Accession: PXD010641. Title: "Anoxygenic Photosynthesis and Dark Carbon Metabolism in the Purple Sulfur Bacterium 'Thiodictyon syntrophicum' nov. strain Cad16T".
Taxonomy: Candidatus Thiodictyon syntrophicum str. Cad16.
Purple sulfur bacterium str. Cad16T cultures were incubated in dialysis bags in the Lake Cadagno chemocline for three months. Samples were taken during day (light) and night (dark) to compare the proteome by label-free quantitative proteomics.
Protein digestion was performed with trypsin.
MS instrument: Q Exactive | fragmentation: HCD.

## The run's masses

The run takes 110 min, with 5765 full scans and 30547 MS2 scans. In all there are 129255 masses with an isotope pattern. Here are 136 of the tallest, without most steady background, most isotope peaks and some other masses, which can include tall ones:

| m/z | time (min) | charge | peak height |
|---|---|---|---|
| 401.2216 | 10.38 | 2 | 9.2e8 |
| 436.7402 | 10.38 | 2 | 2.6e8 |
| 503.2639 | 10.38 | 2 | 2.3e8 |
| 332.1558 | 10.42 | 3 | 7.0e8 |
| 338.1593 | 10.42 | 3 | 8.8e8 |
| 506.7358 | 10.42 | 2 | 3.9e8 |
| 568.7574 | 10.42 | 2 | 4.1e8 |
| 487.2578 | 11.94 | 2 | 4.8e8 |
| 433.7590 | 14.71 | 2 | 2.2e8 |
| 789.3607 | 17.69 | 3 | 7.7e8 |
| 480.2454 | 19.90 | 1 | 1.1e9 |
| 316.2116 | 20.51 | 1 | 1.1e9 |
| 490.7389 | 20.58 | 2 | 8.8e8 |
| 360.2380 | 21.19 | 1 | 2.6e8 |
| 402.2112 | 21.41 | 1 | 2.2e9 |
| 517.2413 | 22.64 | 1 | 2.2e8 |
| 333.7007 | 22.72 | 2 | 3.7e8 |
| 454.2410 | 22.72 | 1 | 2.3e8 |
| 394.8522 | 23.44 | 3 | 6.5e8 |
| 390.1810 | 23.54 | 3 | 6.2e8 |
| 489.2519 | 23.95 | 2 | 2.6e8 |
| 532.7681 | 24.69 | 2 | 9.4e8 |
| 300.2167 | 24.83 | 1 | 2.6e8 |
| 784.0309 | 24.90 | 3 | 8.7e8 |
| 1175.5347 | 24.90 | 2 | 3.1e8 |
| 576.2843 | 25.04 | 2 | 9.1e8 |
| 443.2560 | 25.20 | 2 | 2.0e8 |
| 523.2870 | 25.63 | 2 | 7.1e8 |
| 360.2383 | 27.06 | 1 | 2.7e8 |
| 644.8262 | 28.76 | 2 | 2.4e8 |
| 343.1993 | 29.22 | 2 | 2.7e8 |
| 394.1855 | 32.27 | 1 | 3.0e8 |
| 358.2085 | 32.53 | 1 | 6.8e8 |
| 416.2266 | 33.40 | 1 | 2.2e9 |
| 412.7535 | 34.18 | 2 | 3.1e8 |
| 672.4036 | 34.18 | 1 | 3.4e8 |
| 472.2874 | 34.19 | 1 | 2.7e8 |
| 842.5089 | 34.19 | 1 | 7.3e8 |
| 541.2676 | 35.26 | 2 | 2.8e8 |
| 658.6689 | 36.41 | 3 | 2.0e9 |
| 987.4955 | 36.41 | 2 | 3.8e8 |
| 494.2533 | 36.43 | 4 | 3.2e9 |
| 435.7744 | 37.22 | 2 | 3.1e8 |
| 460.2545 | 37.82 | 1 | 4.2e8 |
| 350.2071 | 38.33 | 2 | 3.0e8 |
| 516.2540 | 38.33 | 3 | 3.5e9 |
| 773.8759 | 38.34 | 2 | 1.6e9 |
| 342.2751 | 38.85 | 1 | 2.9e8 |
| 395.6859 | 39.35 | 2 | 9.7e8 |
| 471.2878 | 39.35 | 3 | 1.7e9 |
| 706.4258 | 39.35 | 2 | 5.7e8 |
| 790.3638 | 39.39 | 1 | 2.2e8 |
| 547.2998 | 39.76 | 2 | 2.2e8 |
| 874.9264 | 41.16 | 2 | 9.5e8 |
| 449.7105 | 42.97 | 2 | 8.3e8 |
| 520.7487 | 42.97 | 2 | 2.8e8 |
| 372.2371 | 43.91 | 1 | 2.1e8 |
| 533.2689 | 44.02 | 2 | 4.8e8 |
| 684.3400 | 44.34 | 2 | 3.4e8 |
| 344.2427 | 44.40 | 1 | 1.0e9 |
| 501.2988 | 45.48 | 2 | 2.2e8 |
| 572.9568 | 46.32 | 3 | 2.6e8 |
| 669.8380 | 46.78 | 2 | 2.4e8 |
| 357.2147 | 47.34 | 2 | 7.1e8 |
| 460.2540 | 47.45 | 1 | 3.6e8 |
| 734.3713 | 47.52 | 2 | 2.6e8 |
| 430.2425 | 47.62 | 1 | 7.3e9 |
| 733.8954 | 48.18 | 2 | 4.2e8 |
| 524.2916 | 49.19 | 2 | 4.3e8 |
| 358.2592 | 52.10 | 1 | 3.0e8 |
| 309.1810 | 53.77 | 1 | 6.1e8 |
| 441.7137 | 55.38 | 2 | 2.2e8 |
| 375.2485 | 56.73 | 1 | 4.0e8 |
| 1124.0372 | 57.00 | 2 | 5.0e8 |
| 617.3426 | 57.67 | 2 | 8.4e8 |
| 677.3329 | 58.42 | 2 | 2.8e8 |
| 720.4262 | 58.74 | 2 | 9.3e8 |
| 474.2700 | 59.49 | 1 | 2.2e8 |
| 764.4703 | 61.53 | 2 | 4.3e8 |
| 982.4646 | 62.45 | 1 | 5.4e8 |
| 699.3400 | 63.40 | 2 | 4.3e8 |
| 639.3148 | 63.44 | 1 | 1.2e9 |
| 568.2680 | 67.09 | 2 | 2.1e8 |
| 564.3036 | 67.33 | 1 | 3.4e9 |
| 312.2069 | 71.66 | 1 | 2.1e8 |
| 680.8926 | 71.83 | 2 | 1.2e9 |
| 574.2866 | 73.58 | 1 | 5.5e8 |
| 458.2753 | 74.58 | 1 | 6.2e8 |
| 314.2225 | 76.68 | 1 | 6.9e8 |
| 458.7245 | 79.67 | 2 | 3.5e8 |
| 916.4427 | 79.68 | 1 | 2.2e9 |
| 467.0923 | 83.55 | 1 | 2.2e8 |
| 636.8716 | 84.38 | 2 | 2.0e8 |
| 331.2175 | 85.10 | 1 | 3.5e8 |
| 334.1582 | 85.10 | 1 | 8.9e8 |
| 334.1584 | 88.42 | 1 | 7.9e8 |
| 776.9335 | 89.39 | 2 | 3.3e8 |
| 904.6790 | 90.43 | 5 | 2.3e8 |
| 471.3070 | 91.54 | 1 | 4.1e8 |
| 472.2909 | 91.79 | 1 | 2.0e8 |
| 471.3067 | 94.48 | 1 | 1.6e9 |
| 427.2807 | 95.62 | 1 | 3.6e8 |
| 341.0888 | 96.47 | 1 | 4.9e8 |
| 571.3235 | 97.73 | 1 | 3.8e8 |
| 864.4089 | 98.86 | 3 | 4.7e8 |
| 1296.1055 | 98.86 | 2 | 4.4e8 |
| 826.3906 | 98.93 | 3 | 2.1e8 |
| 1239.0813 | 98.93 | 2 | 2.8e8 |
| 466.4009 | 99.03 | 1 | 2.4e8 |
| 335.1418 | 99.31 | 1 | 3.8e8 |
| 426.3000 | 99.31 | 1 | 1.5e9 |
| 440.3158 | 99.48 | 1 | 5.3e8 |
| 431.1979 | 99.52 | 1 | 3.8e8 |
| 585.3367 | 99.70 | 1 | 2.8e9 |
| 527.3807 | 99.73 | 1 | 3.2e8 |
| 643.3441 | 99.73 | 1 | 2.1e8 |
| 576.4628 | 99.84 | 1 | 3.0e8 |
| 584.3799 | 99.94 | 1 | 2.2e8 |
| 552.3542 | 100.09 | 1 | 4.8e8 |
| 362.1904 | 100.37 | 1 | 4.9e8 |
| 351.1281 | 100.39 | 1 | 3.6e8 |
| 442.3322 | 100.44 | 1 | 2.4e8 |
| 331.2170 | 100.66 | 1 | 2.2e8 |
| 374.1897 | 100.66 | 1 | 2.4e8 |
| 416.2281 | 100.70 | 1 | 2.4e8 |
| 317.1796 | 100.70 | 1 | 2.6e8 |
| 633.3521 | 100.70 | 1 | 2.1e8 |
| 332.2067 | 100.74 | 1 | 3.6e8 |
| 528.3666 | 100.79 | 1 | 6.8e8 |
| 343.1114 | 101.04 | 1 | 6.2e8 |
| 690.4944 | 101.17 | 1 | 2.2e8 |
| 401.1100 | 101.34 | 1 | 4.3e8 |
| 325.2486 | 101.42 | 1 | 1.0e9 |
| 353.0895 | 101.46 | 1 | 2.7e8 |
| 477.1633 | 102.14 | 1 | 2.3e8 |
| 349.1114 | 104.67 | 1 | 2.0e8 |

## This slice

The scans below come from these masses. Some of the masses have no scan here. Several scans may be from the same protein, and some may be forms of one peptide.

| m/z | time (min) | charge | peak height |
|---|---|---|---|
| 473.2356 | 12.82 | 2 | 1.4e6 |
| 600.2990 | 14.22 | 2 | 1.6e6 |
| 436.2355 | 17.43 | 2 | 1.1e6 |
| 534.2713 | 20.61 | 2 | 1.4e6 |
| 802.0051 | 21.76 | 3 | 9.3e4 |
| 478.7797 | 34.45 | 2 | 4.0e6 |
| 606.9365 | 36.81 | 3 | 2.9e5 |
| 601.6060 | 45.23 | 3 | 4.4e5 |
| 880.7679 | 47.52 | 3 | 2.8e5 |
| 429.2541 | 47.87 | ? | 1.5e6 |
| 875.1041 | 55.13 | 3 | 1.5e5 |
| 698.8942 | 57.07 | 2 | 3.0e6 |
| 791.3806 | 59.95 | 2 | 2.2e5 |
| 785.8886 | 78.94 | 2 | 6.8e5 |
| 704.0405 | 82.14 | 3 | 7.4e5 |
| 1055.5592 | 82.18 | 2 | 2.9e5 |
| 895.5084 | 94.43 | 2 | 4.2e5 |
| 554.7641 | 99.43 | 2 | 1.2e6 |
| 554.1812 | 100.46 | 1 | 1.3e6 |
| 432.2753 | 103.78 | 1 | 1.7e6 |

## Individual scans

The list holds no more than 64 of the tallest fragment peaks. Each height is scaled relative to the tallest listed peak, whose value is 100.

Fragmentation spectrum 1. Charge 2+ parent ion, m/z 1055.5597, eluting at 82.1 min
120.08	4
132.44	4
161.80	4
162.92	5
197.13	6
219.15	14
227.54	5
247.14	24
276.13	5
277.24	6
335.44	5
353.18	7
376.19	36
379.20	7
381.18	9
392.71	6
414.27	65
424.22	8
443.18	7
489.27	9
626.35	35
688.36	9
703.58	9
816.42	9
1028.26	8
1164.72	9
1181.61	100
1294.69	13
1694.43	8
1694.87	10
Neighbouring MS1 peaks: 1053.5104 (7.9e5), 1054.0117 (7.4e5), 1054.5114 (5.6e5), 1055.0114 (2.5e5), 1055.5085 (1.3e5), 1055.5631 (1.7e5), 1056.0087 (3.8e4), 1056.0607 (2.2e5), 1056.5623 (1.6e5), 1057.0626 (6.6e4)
Peak identities:
mz,ion
414.27,y4
626.35,y6 +PD
1181.61,y11
1294.69,y12 +I
247.14,b2 +FV
376.19,b3 +E
489.27,b4 +I
688.36,b6 +QA
816.42,b7 +Q
219.15,a2
381.18,int. PDPA
443.18,int. PTDE
120.08,imm(F)
Top hit: FVEIQAQIPTDEIPDPAVK
Probability correct: 0.90
From: Uncharacterized protein (THSYN_22205, A0A2K8UCR9, Candidatus Thiodictyon)

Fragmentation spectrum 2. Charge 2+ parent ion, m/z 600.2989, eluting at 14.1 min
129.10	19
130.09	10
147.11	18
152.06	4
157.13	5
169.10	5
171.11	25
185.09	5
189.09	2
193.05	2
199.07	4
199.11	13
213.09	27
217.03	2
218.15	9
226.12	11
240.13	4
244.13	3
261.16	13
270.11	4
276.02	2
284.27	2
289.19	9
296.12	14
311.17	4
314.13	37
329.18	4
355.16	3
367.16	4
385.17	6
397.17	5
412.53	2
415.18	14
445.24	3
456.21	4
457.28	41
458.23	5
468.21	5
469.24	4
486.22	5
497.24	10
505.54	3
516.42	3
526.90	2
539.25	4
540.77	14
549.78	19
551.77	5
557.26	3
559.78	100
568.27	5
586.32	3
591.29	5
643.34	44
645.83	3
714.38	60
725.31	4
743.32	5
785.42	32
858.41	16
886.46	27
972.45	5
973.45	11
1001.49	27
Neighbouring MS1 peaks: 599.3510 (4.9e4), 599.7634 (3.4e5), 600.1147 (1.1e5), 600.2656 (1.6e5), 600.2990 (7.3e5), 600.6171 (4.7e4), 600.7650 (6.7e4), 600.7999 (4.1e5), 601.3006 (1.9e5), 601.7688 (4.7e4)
Peak identities:
mz,ion
147.11,y1 +K
218.15,y2 +A
289.19,y3 +A
457.28,y5 +PA
586.32,y6 +E
643.34,y7 +G
714.38,y8 +A
785.42,y9 +A
886.46,y10 +T
1001.49,y11 +D
549.78,y12(2+) +P
199.11,b2 +TP
314.13,b3 +D
415.18,b4 +T
486.22,b5 +A
557.26,b6 +A
743.32,b8 +GE
129.10,y1-18
130.09,y1-17
540.77,y12-18(2+)
296.12,b3-18
397.17,b4-18
468.21,b5-18
539.25,b6-18
725.31,b8-18
171.11,a2
458.23,a5
591.29,precursor-18(2+)
169.10,int. PA
185.09,int. PD-28
213.09,int. PD
226.12,int. TAA-18
240.13,int. PAA
244.13,int. TAA
311.17,int. PAAA
355.16,int. AGEP
385.17,int. PDTA
456.21,int. PDTAA
Top hit: TPDTAAGEPAAAK
Probability correct: 0.99
From: Uncharacterized protein (THSYN_22205, A0A2K8UCR9, Candidatus Thiodictyon)

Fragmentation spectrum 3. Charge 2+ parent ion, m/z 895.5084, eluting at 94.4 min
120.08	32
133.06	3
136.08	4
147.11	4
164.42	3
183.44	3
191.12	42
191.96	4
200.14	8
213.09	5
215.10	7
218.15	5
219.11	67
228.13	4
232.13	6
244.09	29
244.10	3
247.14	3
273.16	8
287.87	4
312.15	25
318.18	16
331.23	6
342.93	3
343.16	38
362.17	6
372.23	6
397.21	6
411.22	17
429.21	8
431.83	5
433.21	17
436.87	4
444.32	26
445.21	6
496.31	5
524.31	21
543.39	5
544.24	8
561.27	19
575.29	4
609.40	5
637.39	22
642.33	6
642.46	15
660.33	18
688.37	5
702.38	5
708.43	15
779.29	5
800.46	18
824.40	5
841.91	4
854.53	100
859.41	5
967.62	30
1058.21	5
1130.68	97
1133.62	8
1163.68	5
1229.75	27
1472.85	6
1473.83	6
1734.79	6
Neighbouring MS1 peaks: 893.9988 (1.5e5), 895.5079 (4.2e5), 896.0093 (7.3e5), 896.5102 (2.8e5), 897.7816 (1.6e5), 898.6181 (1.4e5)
Peak identities:
mz,ion
147.11,y1 +K
218.15,y2 +A
331.23,y3 +L
444.32,y4 +L
543.39,y5 +V
642.46,y6 +V
854.53,y8 +PD
967.62,y9 +L
1130.68,y10 +Y
1229.75,y11 +V
1472.85,y13 +DQ
219.11,b2 +AF
318.18,b3 +V
433.21,b4 +D
561.27,b5 +Q
660.33,b6 +V
200.14,y2-18
544.24,b5-17
642.33,b6-18
191.12,a2
213.09,int. PD
215.10,int. VD
228.13,int. QV
244.09,int. DQ
247.14,int. FV
312.15,int. PDV
343.16,int. VDQ
362.17,int. FVD
411.22,int. PDVV
524.31,int. PDVVL
637.39,int. PDVVLL
120.08,imm(F)
136.08,imm(Y)
Top hit: AFVDQVYLPDVVLLAK
Probability correct: 0.99
From: Uptake hydrogenase large subunit (THSYN_11605, A0A2K8U7J3, Candidatus Thiodictyon)

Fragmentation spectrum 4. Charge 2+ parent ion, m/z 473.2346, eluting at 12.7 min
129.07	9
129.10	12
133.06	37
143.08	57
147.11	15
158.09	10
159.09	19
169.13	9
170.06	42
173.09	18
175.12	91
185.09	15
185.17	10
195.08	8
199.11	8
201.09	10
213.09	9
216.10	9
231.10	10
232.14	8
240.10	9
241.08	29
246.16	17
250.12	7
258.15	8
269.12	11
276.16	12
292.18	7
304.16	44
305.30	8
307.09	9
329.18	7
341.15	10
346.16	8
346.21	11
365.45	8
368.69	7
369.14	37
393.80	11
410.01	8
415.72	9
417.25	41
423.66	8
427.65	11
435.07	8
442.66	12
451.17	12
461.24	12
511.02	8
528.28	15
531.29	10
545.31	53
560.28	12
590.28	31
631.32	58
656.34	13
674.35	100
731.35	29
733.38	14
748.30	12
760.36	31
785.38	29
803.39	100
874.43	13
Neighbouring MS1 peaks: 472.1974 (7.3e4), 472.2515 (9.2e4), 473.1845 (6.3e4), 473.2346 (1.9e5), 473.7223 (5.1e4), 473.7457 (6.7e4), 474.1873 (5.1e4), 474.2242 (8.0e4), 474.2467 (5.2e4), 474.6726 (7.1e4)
Peak identities:
mz,ion
175.12,y1 +R
304.16,y2 +E
417.25,y3 +L
545.31,y4 +Q
674.35,y5 +E
803.39,y6 +E
874.43,y7 +A
143.08,b2 +AA
158.09,y1-17
528.28,y4-17
656.34,y5-18
785.38,y6-18
173.09,int. AE-28
201.09,int. AE
Top hit: AAEEQLER
Probability correct: 0.99
From: Uncharacterized protein (THSYN_22205, A0A2K8UCR9, Candidatus Thiodictyon)

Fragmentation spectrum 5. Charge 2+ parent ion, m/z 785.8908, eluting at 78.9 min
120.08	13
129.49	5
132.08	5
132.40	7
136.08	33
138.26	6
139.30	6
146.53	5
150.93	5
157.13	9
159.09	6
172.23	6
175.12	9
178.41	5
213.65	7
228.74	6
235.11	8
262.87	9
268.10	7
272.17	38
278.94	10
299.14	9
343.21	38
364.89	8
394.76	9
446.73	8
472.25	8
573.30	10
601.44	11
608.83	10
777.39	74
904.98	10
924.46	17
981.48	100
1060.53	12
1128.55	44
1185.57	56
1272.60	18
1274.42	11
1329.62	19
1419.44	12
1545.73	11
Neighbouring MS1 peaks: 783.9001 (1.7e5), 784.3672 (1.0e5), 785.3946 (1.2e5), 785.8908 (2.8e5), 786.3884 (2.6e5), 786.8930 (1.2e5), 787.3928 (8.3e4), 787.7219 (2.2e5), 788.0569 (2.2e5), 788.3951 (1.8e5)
Peak identities:
mz,ion
175.12,y1 +R
272.17,y2 +P
343.21,y3 +A
472.25,y4 +E
573.30,y5 +T
777.39,y7 +GF
924.46,y8 +F
981.48,y9 +G
1128.55,y10 +F
1185.57,y11 +G
1272.60,y12 +S
1329.62,y13 +G
120.08,imm(F)
Top hit: AGLGSGFGFGFTEAPR
Probability correct: 0.90
From: Uptake hydrogenase large subunit (THSYN_11605, A0A2K8U7J3, Candidatus Thiodictyon)

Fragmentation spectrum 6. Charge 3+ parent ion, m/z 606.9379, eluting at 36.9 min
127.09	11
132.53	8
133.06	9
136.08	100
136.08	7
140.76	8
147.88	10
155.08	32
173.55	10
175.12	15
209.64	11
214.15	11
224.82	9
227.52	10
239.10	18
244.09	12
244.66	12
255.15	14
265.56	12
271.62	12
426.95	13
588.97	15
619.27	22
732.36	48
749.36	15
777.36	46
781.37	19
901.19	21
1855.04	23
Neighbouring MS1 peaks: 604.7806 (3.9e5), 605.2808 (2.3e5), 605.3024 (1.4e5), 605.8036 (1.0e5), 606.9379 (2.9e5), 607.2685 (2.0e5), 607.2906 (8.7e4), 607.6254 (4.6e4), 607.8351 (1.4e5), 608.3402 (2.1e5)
Peak identities:
mz,ion
175.12,y1 +R
619.27,y5
732.36,y6 +L
777.36,b7
749.36,a7
136.08,imm(Y)
Top hit: RPDGTSYYM(+15.99)LDEEAR
Probability correct: 0.90
From: Uptake hydrogenase large subunit (THSYN_11605, A0A2K8U7J3, Candidatus Thiodictyon)

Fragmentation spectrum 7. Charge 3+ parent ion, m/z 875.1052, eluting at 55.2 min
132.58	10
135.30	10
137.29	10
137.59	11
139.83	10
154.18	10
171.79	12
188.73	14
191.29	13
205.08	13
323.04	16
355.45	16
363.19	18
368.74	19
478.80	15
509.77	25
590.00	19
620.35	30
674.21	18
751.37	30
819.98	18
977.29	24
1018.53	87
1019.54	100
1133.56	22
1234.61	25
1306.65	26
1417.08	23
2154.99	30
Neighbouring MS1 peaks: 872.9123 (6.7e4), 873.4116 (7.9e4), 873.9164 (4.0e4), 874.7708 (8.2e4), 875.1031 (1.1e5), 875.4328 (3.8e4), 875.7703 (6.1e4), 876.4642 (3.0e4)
Peak identities:
mz,ion
751.37,y7
1018.53,y10 +PGL
509.77,y10(2+)
1133.56,y11 +D
1234.61,y12 +T
620.35,b6
1019.54,y10+i
Top hit: IQAHAVPDGNGGGTITDPGLSASTMVR isolated at M+1
Probability correct: 0.55
From: Uptake hydrogenase large subunit (THSYN_11605, A0A2K8U7J3, Candidatus Thiodictyon), if the peptide is right

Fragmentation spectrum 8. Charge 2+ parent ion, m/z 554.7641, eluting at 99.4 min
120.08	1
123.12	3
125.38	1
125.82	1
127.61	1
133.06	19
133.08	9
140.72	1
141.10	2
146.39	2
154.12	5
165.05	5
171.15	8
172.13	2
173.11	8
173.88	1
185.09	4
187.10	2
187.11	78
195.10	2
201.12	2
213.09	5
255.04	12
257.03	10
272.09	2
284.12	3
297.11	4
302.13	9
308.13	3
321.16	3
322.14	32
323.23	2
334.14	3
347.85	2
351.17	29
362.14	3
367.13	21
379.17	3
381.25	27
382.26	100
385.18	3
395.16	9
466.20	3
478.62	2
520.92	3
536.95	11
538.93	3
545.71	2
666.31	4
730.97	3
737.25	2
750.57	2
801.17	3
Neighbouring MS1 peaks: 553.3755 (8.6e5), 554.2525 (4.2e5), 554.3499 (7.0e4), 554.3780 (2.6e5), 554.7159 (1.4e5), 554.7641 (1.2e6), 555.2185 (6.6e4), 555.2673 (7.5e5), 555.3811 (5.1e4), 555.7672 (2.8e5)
Peak identities: none made
Top hit: none found

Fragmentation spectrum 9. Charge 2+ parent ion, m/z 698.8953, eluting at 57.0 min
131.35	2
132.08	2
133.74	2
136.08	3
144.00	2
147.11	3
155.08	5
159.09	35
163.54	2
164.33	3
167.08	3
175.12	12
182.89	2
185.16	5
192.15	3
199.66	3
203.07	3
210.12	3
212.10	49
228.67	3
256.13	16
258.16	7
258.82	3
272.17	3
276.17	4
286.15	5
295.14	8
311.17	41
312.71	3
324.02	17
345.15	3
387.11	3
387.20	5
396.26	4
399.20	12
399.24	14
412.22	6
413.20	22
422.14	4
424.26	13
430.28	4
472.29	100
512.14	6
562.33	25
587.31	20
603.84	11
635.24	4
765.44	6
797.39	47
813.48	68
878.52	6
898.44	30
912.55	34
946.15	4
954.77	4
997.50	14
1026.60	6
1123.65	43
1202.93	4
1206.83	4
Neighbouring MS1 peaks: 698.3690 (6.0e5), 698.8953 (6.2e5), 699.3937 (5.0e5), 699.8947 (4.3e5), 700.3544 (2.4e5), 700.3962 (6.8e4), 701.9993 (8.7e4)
Peak identities:
mz,ion
175.12,y1 +R
276.17,y2 +T
472.29,y4 +PV
587.31,y5 +D
813.48,y7 +II
912.55,y8 +V
1026.60,y9 +N
1123.65,y10 +P
562.33,y10(2+)
258.16,y2-18
603.84,y11-18(2+)
155.08,b2-18
256.13,b3-18
212.10,int. PN
311.17,int. PNV
412.22,int. TPNV
424.26,int. PNVI
Top hit: ATTPNVIIDPVTR
Probability correct: 0.99
From: Uptake hydrogenase large subunit (THSYN_11605, A0A2K8U7J3, Candidatus Thiodictyon)

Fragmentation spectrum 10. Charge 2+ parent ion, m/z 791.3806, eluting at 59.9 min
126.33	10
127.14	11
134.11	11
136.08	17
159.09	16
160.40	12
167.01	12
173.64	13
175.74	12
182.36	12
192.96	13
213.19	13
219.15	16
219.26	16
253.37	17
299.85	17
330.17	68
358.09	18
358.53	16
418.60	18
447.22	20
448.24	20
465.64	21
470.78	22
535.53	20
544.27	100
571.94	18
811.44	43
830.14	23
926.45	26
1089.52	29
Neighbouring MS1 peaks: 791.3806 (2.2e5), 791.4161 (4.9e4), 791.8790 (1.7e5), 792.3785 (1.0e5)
Peak identities:
mz,ion
447.22,y4
544.27,y5 +P
811.44,y8 +GPL
926.45,y9 +D
1089.52,y10 +Y
330.17,b3 +TDL
136.08,imm(Y)
Top hit: TDLYYDGPLPDQGK
Probability correct: 0.90
From: Uptake hydrogenase large subunit (THSYN_11605, A0A2K8U7J3, Candidatus Thiodictyon)

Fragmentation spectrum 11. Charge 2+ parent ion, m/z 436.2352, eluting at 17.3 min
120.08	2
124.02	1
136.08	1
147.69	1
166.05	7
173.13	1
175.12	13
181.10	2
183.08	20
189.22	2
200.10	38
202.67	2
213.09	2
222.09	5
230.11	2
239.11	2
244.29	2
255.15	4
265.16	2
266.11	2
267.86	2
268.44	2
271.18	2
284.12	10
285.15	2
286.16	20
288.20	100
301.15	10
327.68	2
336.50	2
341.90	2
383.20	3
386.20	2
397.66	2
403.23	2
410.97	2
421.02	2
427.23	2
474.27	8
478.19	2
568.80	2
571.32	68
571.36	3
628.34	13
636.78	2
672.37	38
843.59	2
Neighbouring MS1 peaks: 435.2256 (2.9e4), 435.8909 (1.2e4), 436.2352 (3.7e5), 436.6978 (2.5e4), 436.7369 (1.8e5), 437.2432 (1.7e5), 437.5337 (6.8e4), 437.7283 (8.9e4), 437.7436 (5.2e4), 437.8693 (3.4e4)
Peak identities:
mz,ion
175.12,y1 +R
288.20,y2 +L
403.23,y3 +D
474.27,y4 +A
571.32,y5 +P
286.16,y5(2+)
672.37,y6 +T
200.10,b2 +AQ
301.15,b3 +T
271.18,y2-17
386.20,y3-17
327.68,y6-18(2+)
183.08,b2-17
284.12,b3-17
427.23,precursor-18(2+)
230.11,int. QT
Top hit: AQTPADLR
Probability correct: 0.99
From: Uncharacterized protein (THSYN_22205, A0A2K8UCR9, Candidatus Thiodictyon)

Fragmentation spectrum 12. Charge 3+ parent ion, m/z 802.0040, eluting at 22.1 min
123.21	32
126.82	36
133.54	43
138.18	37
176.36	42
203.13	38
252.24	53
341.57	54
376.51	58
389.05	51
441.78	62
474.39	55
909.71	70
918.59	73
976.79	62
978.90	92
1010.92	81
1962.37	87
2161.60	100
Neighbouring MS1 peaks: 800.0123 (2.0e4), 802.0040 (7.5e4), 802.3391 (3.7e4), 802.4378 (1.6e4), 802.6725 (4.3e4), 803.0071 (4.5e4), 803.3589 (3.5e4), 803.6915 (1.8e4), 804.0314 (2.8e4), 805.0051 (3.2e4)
Peak identities: none made
Top hit: no confident match

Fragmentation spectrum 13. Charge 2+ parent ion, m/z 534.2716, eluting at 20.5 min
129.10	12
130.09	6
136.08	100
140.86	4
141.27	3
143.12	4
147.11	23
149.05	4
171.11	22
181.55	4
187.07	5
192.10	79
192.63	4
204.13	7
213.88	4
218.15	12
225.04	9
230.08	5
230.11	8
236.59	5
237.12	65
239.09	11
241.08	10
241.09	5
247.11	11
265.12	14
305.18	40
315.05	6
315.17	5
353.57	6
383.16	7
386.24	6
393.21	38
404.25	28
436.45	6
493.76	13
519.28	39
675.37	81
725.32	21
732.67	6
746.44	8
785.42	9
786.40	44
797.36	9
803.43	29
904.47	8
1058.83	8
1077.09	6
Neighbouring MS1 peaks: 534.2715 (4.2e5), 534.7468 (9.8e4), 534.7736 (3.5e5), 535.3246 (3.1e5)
Peak identities:
mz,ion
147.11,y1 +K
218.15,y2 +A
305.18,y3 +S
404.25,y4 +V
519.28,y5 +D
675.37,y7 +GV
803.43,y8 +Q
904.47,y9 +T
265.12,b2 +YT
129.10,y1-18
130.09,y1-17
386.24,y4-18
785.42,y8-18
786.40,y8-17
393.21,y8-18(2+)
247.11,b2-18
237.12,a2
230.11,int. TQ
136.08,imm(Y)
Top hit: YTQGVDVSAK
Probability correct: 0.99
From: Choloylglycine hydrolase/NAAA C-terminal domain-containing protein (THSYN_18035, A0A2K8UAS2, Candidatus Thiodictyon)

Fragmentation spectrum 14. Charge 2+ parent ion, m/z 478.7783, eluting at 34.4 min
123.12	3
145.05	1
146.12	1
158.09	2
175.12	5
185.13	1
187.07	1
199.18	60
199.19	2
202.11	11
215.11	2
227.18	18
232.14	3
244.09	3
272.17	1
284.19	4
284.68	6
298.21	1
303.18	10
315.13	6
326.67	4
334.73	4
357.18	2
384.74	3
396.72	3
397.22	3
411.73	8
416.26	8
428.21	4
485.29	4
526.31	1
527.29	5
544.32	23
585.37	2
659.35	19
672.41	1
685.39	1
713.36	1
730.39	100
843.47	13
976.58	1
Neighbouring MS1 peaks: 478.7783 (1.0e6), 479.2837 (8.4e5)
Peak identities:
mz,ion
175.12,y1 +R
232.14,y2 +G
303.18,y3 +A
416.26,y4 +I
544.32,y5 +Q
659.35,y6 +D
730.39,y7 +A
843.47,y8 +I
227.18,b2 +II
298.21,b3 +A
158.09,y1-17
215.11,y2-17
527.29,y5-17
713.36,y7-17
199.18,a2
185.13,int. IA
187.07,int. AD
244.09,int. DQ
315.13,int. ADQ
357.18,int. DQI
428.21,int. IADQ
Top hit: IIADQIAGR
Probability correct: 0.99
From: Uptake hydrogenase large subunit (THSYN_11605, A0A2K8U7J3, Candidatus Thiodictyon)

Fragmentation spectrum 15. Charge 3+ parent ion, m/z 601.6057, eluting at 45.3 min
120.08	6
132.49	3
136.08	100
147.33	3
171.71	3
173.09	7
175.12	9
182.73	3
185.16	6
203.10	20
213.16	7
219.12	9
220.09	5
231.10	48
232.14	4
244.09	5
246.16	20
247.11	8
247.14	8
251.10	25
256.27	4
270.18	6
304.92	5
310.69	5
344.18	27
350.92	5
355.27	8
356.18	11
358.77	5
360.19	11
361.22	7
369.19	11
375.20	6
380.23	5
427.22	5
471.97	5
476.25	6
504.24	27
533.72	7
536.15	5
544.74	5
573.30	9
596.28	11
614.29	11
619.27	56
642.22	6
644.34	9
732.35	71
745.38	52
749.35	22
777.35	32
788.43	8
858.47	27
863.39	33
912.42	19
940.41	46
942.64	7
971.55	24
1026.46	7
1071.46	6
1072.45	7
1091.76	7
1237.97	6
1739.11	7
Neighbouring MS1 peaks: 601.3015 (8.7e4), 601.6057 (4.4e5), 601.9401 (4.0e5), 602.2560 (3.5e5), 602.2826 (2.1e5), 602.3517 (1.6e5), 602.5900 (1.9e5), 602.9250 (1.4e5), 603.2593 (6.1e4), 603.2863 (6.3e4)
Against scan 6, the neutral mass is about 16.00 Da lighter. Shared peaks include scan 6's b7, y1, y5 and y6.
Peak identities:
mz,ion
175.12,y1 +R
246.16,y2 +A
375.20,y3 +E
504.24,y4 +E
619.27,y5 +D
732.35,y6 +L
863.39,y7 +M
1026.46,y8 +Y
369.19,b3 +RPD
614.29,b6 +GTS
777.35,b7 +Y
940.41,b8 +Y
1071.46,b9 +M
596.28,b6-18
749.35,a7
912.42,a8
251.10,int. SY
136.08,imm(Y)
Top hit: RPDGTSYYMLDEEAR
Probability correct: 0.99
From: Uptake hydrogenase large subunit (THSYN_11605, A0A2K8U7J3, Candidatus Thiodictyon)
Further peaks fit a co-eluting peptide: TELITAPDSVR (2+, m/z 601.33): b2 231.10, b3 344.18, y3 361.22, y5 573.30, y6 644.34, y7 745.38, y8 858.47, y9 971.55

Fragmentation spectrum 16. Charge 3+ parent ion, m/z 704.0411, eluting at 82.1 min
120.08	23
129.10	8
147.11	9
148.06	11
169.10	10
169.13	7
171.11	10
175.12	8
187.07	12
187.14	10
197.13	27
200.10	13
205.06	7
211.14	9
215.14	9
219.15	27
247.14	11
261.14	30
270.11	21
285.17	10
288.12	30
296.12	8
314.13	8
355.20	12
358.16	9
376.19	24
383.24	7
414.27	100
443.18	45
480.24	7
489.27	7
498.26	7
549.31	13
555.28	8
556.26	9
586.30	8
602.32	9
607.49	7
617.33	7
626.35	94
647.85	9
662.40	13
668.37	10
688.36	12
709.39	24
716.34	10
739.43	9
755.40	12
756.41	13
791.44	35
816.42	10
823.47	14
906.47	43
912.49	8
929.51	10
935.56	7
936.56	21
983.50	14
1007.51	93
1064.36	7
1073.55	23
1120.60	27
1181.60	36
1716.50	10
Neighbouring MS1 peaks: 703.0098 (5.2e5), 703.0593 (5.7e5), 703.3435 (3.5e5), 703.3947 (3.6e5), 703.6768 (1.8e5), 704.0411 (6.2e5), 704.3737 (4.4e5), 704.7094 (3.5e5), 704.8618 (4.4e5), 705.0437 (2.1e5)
Same neutral mass as scan 1, at another charge and at about the same time. Shared peaks include that scan's b2, b3, b4, b6, b7, y4, y6 and y11.
Peak identities:
mz,ion
147.11,y1 +K
414.27,y4 +PAV
626.35,y6 +PD
739.43,y7 +I
983.50,y9 +DE
1181.60,y11 +PT
647.85,y12(2+) +I
247.14,b2 +FV
376.19,b3 +E
489.27,b4 +I
617.33,b5 +Q
688.36,b6 +A
816.42,b7 +Q
929.51,b8 +I
129.10,y1-18
912.49,b8-17
219.15,a2
296.12,int. PTD-18
314.13,int. PTD
358.16,int. DEI
443.18,int. PTDE
480.24,int. PDPAV
556.26,int. PTDEI
120.08,imm(F)
Top hit: FVEIQAQIPTDEIPDPAVK
Probability correct: 0.99
From: Uncharacterized protein (THSYN_22205, A0A2K8UCR9, Candidatus Thiodictyon)
Further peaks fit a co-eluting peptide: IPVVENGLLVGM(+15.99)LSLGDVHK (3+, m/z 702.73): b2 211.14, y3 383.24, y4 498.26, y5 555.28, y6 668.37, b7 709.39, y7 755.40

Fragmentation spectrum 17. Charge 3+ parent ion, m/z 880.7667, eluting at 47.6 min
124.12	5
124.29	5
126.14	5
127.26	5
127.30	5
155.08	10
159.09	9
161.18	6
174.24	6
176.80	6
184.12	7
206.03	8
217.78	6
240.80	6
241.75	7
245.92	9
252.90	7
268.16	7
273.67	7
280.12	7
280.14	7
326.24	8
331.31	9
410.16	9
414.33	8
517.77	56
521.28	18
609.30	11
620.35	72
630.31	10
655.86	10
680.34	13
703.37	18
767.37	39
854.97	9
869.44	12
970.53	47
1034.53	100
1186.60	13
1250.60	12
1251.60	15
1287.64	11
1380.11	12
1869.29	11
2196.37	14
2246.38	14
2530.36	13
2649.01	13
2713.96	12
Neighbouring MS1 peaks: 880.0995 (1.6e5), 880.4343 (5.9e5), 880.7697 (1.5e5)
Peak identities:
mz,ion
609.30,y5
680.34,y6 +A
767.37,y7 +S
1034.53,y10 +PGL
517.77,y10(2+)
1250.60,y12 +TD
521.28,b5
620.35,b6 +V
703.37,y7-64
970.53,y10-64
1186.60,y12-64
155.08,int. PG
268.16,int. AVP
280.14,int. AHA
1251.60,y12+i
Top hit: IQAHAVPDGN(+0.98)GGGTITDPGLSASTM(+15.99)VR isolated at M+1
Probability correct: 0.80
Not ruled out: IQAHAVPDGNGGGTITDPGLSASTM(+15.99)VR isolated at M+2, probability 0.10
From: Uptake hydrogenase large subunit (THSYN_11605, A0A2K8U7J3, Candidatus Thiodictyon)

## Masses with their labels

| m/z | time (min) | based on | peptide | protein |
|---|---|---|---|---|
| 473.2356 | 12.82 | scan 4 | AAEEQLER | Uncharacterized protein (A0A2K8UCR9) |
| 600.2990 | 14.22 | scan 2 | TPDTAAGEPAAAK | Uncharacterized protein (A0A2K8UCR9) |
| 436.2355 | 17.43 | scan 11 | AQTPADLR | Uncharacterized protein (A0A2K8UCR9) |
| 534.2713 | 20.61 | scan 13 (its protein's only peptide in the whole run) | YTQGVDVSAK | Choloylglycine hydrolase/NAAA C-terminal domain-containing protein (A0A2K8UAS2) (rests on one peptide) |
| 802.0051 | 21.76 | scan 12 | unknown | - |
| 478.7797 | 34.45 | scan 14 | IIADQIAGR | Uptake hydrogenase large subunit (A0A2K8U7J3) |
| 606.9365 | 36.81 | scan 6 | RPDGTSYYM(+15.99)LDEEAR | Uptake hydrogenase large subunit (A0A2K8U7J3) |
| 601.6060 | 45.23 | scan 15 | RPDGTSYYMLDEEAR | Uptake hydrogenase large subunit (A0A2K8U7J3) |
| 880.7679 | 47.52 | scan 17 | IQAHAVPDGN(+0.98)GGGTITDPGLSASTM(+15.99)VR isolated at M+1 (uncertain) | Uptake hydrogenase large subunit (A0A2K8U7J3) |
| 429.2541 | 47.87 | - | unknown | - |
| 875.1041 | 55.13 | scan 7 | IQAHAVPDGNGGGTITDPGLSASTMVR isolated at M+1 (uncertain) | Uptake hydrogenase large subunit (A0A2K8U7J3), if the peptide is right |
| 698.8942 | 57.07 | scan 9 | ATTPNVIIDPVTR | Uptake hydrogenase large subunit (A0A2K8U7J3) |
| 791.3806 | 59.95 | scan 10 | TDLYYDGPLPDQGK | Uptake hydrogenase large subunit (A0A2K8U7J3) |
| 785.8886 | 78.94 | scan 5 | AGLGSGFGFGFTEAPR | Uptake hydrogenase large subunit (A0A2K8U7J3) |
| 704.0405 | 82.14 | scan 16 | FVEIQAQIPTDEIPDPAVK | Uncharacterized protein (A0A2K8UCR9) |
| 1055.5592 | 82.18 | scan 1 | FVEIQAQIPTDEIPDPAVK | Uncharacterized protein (A0A2K8UCR9) |
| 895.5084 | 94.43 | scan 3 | AFVDQVYLPDVVLLAK | Uptake hydrogenase large subunit (A0A2K8U7J3) |
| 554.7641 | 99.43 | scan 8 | unknown | - |
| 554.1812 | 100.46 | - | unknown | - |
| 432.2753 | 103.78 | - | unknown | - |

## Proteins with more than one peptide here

- Scans 1, 2, 4, 11 and 16: 4 peptides of Uncharacterized protein (THSYN_22205, A0A2K8UCR9, Candidatus Thiodictyon). These scans cover residues 27-47, 82-89 and 114-132 of its 870 residues.
- Scans 3, 5, 6, 9, 10, 14, 15 and 17: 7 peptides of Uptake hydrogenase large subunit (THSYN_11605, A0A2K8U7J3, Candidatus Thiodictyon). These scans cover residues 2-14, 21-47, 273-288, 376-404, 485-493 and 538-553 of its 658 residues. Scan 7 may belong here too.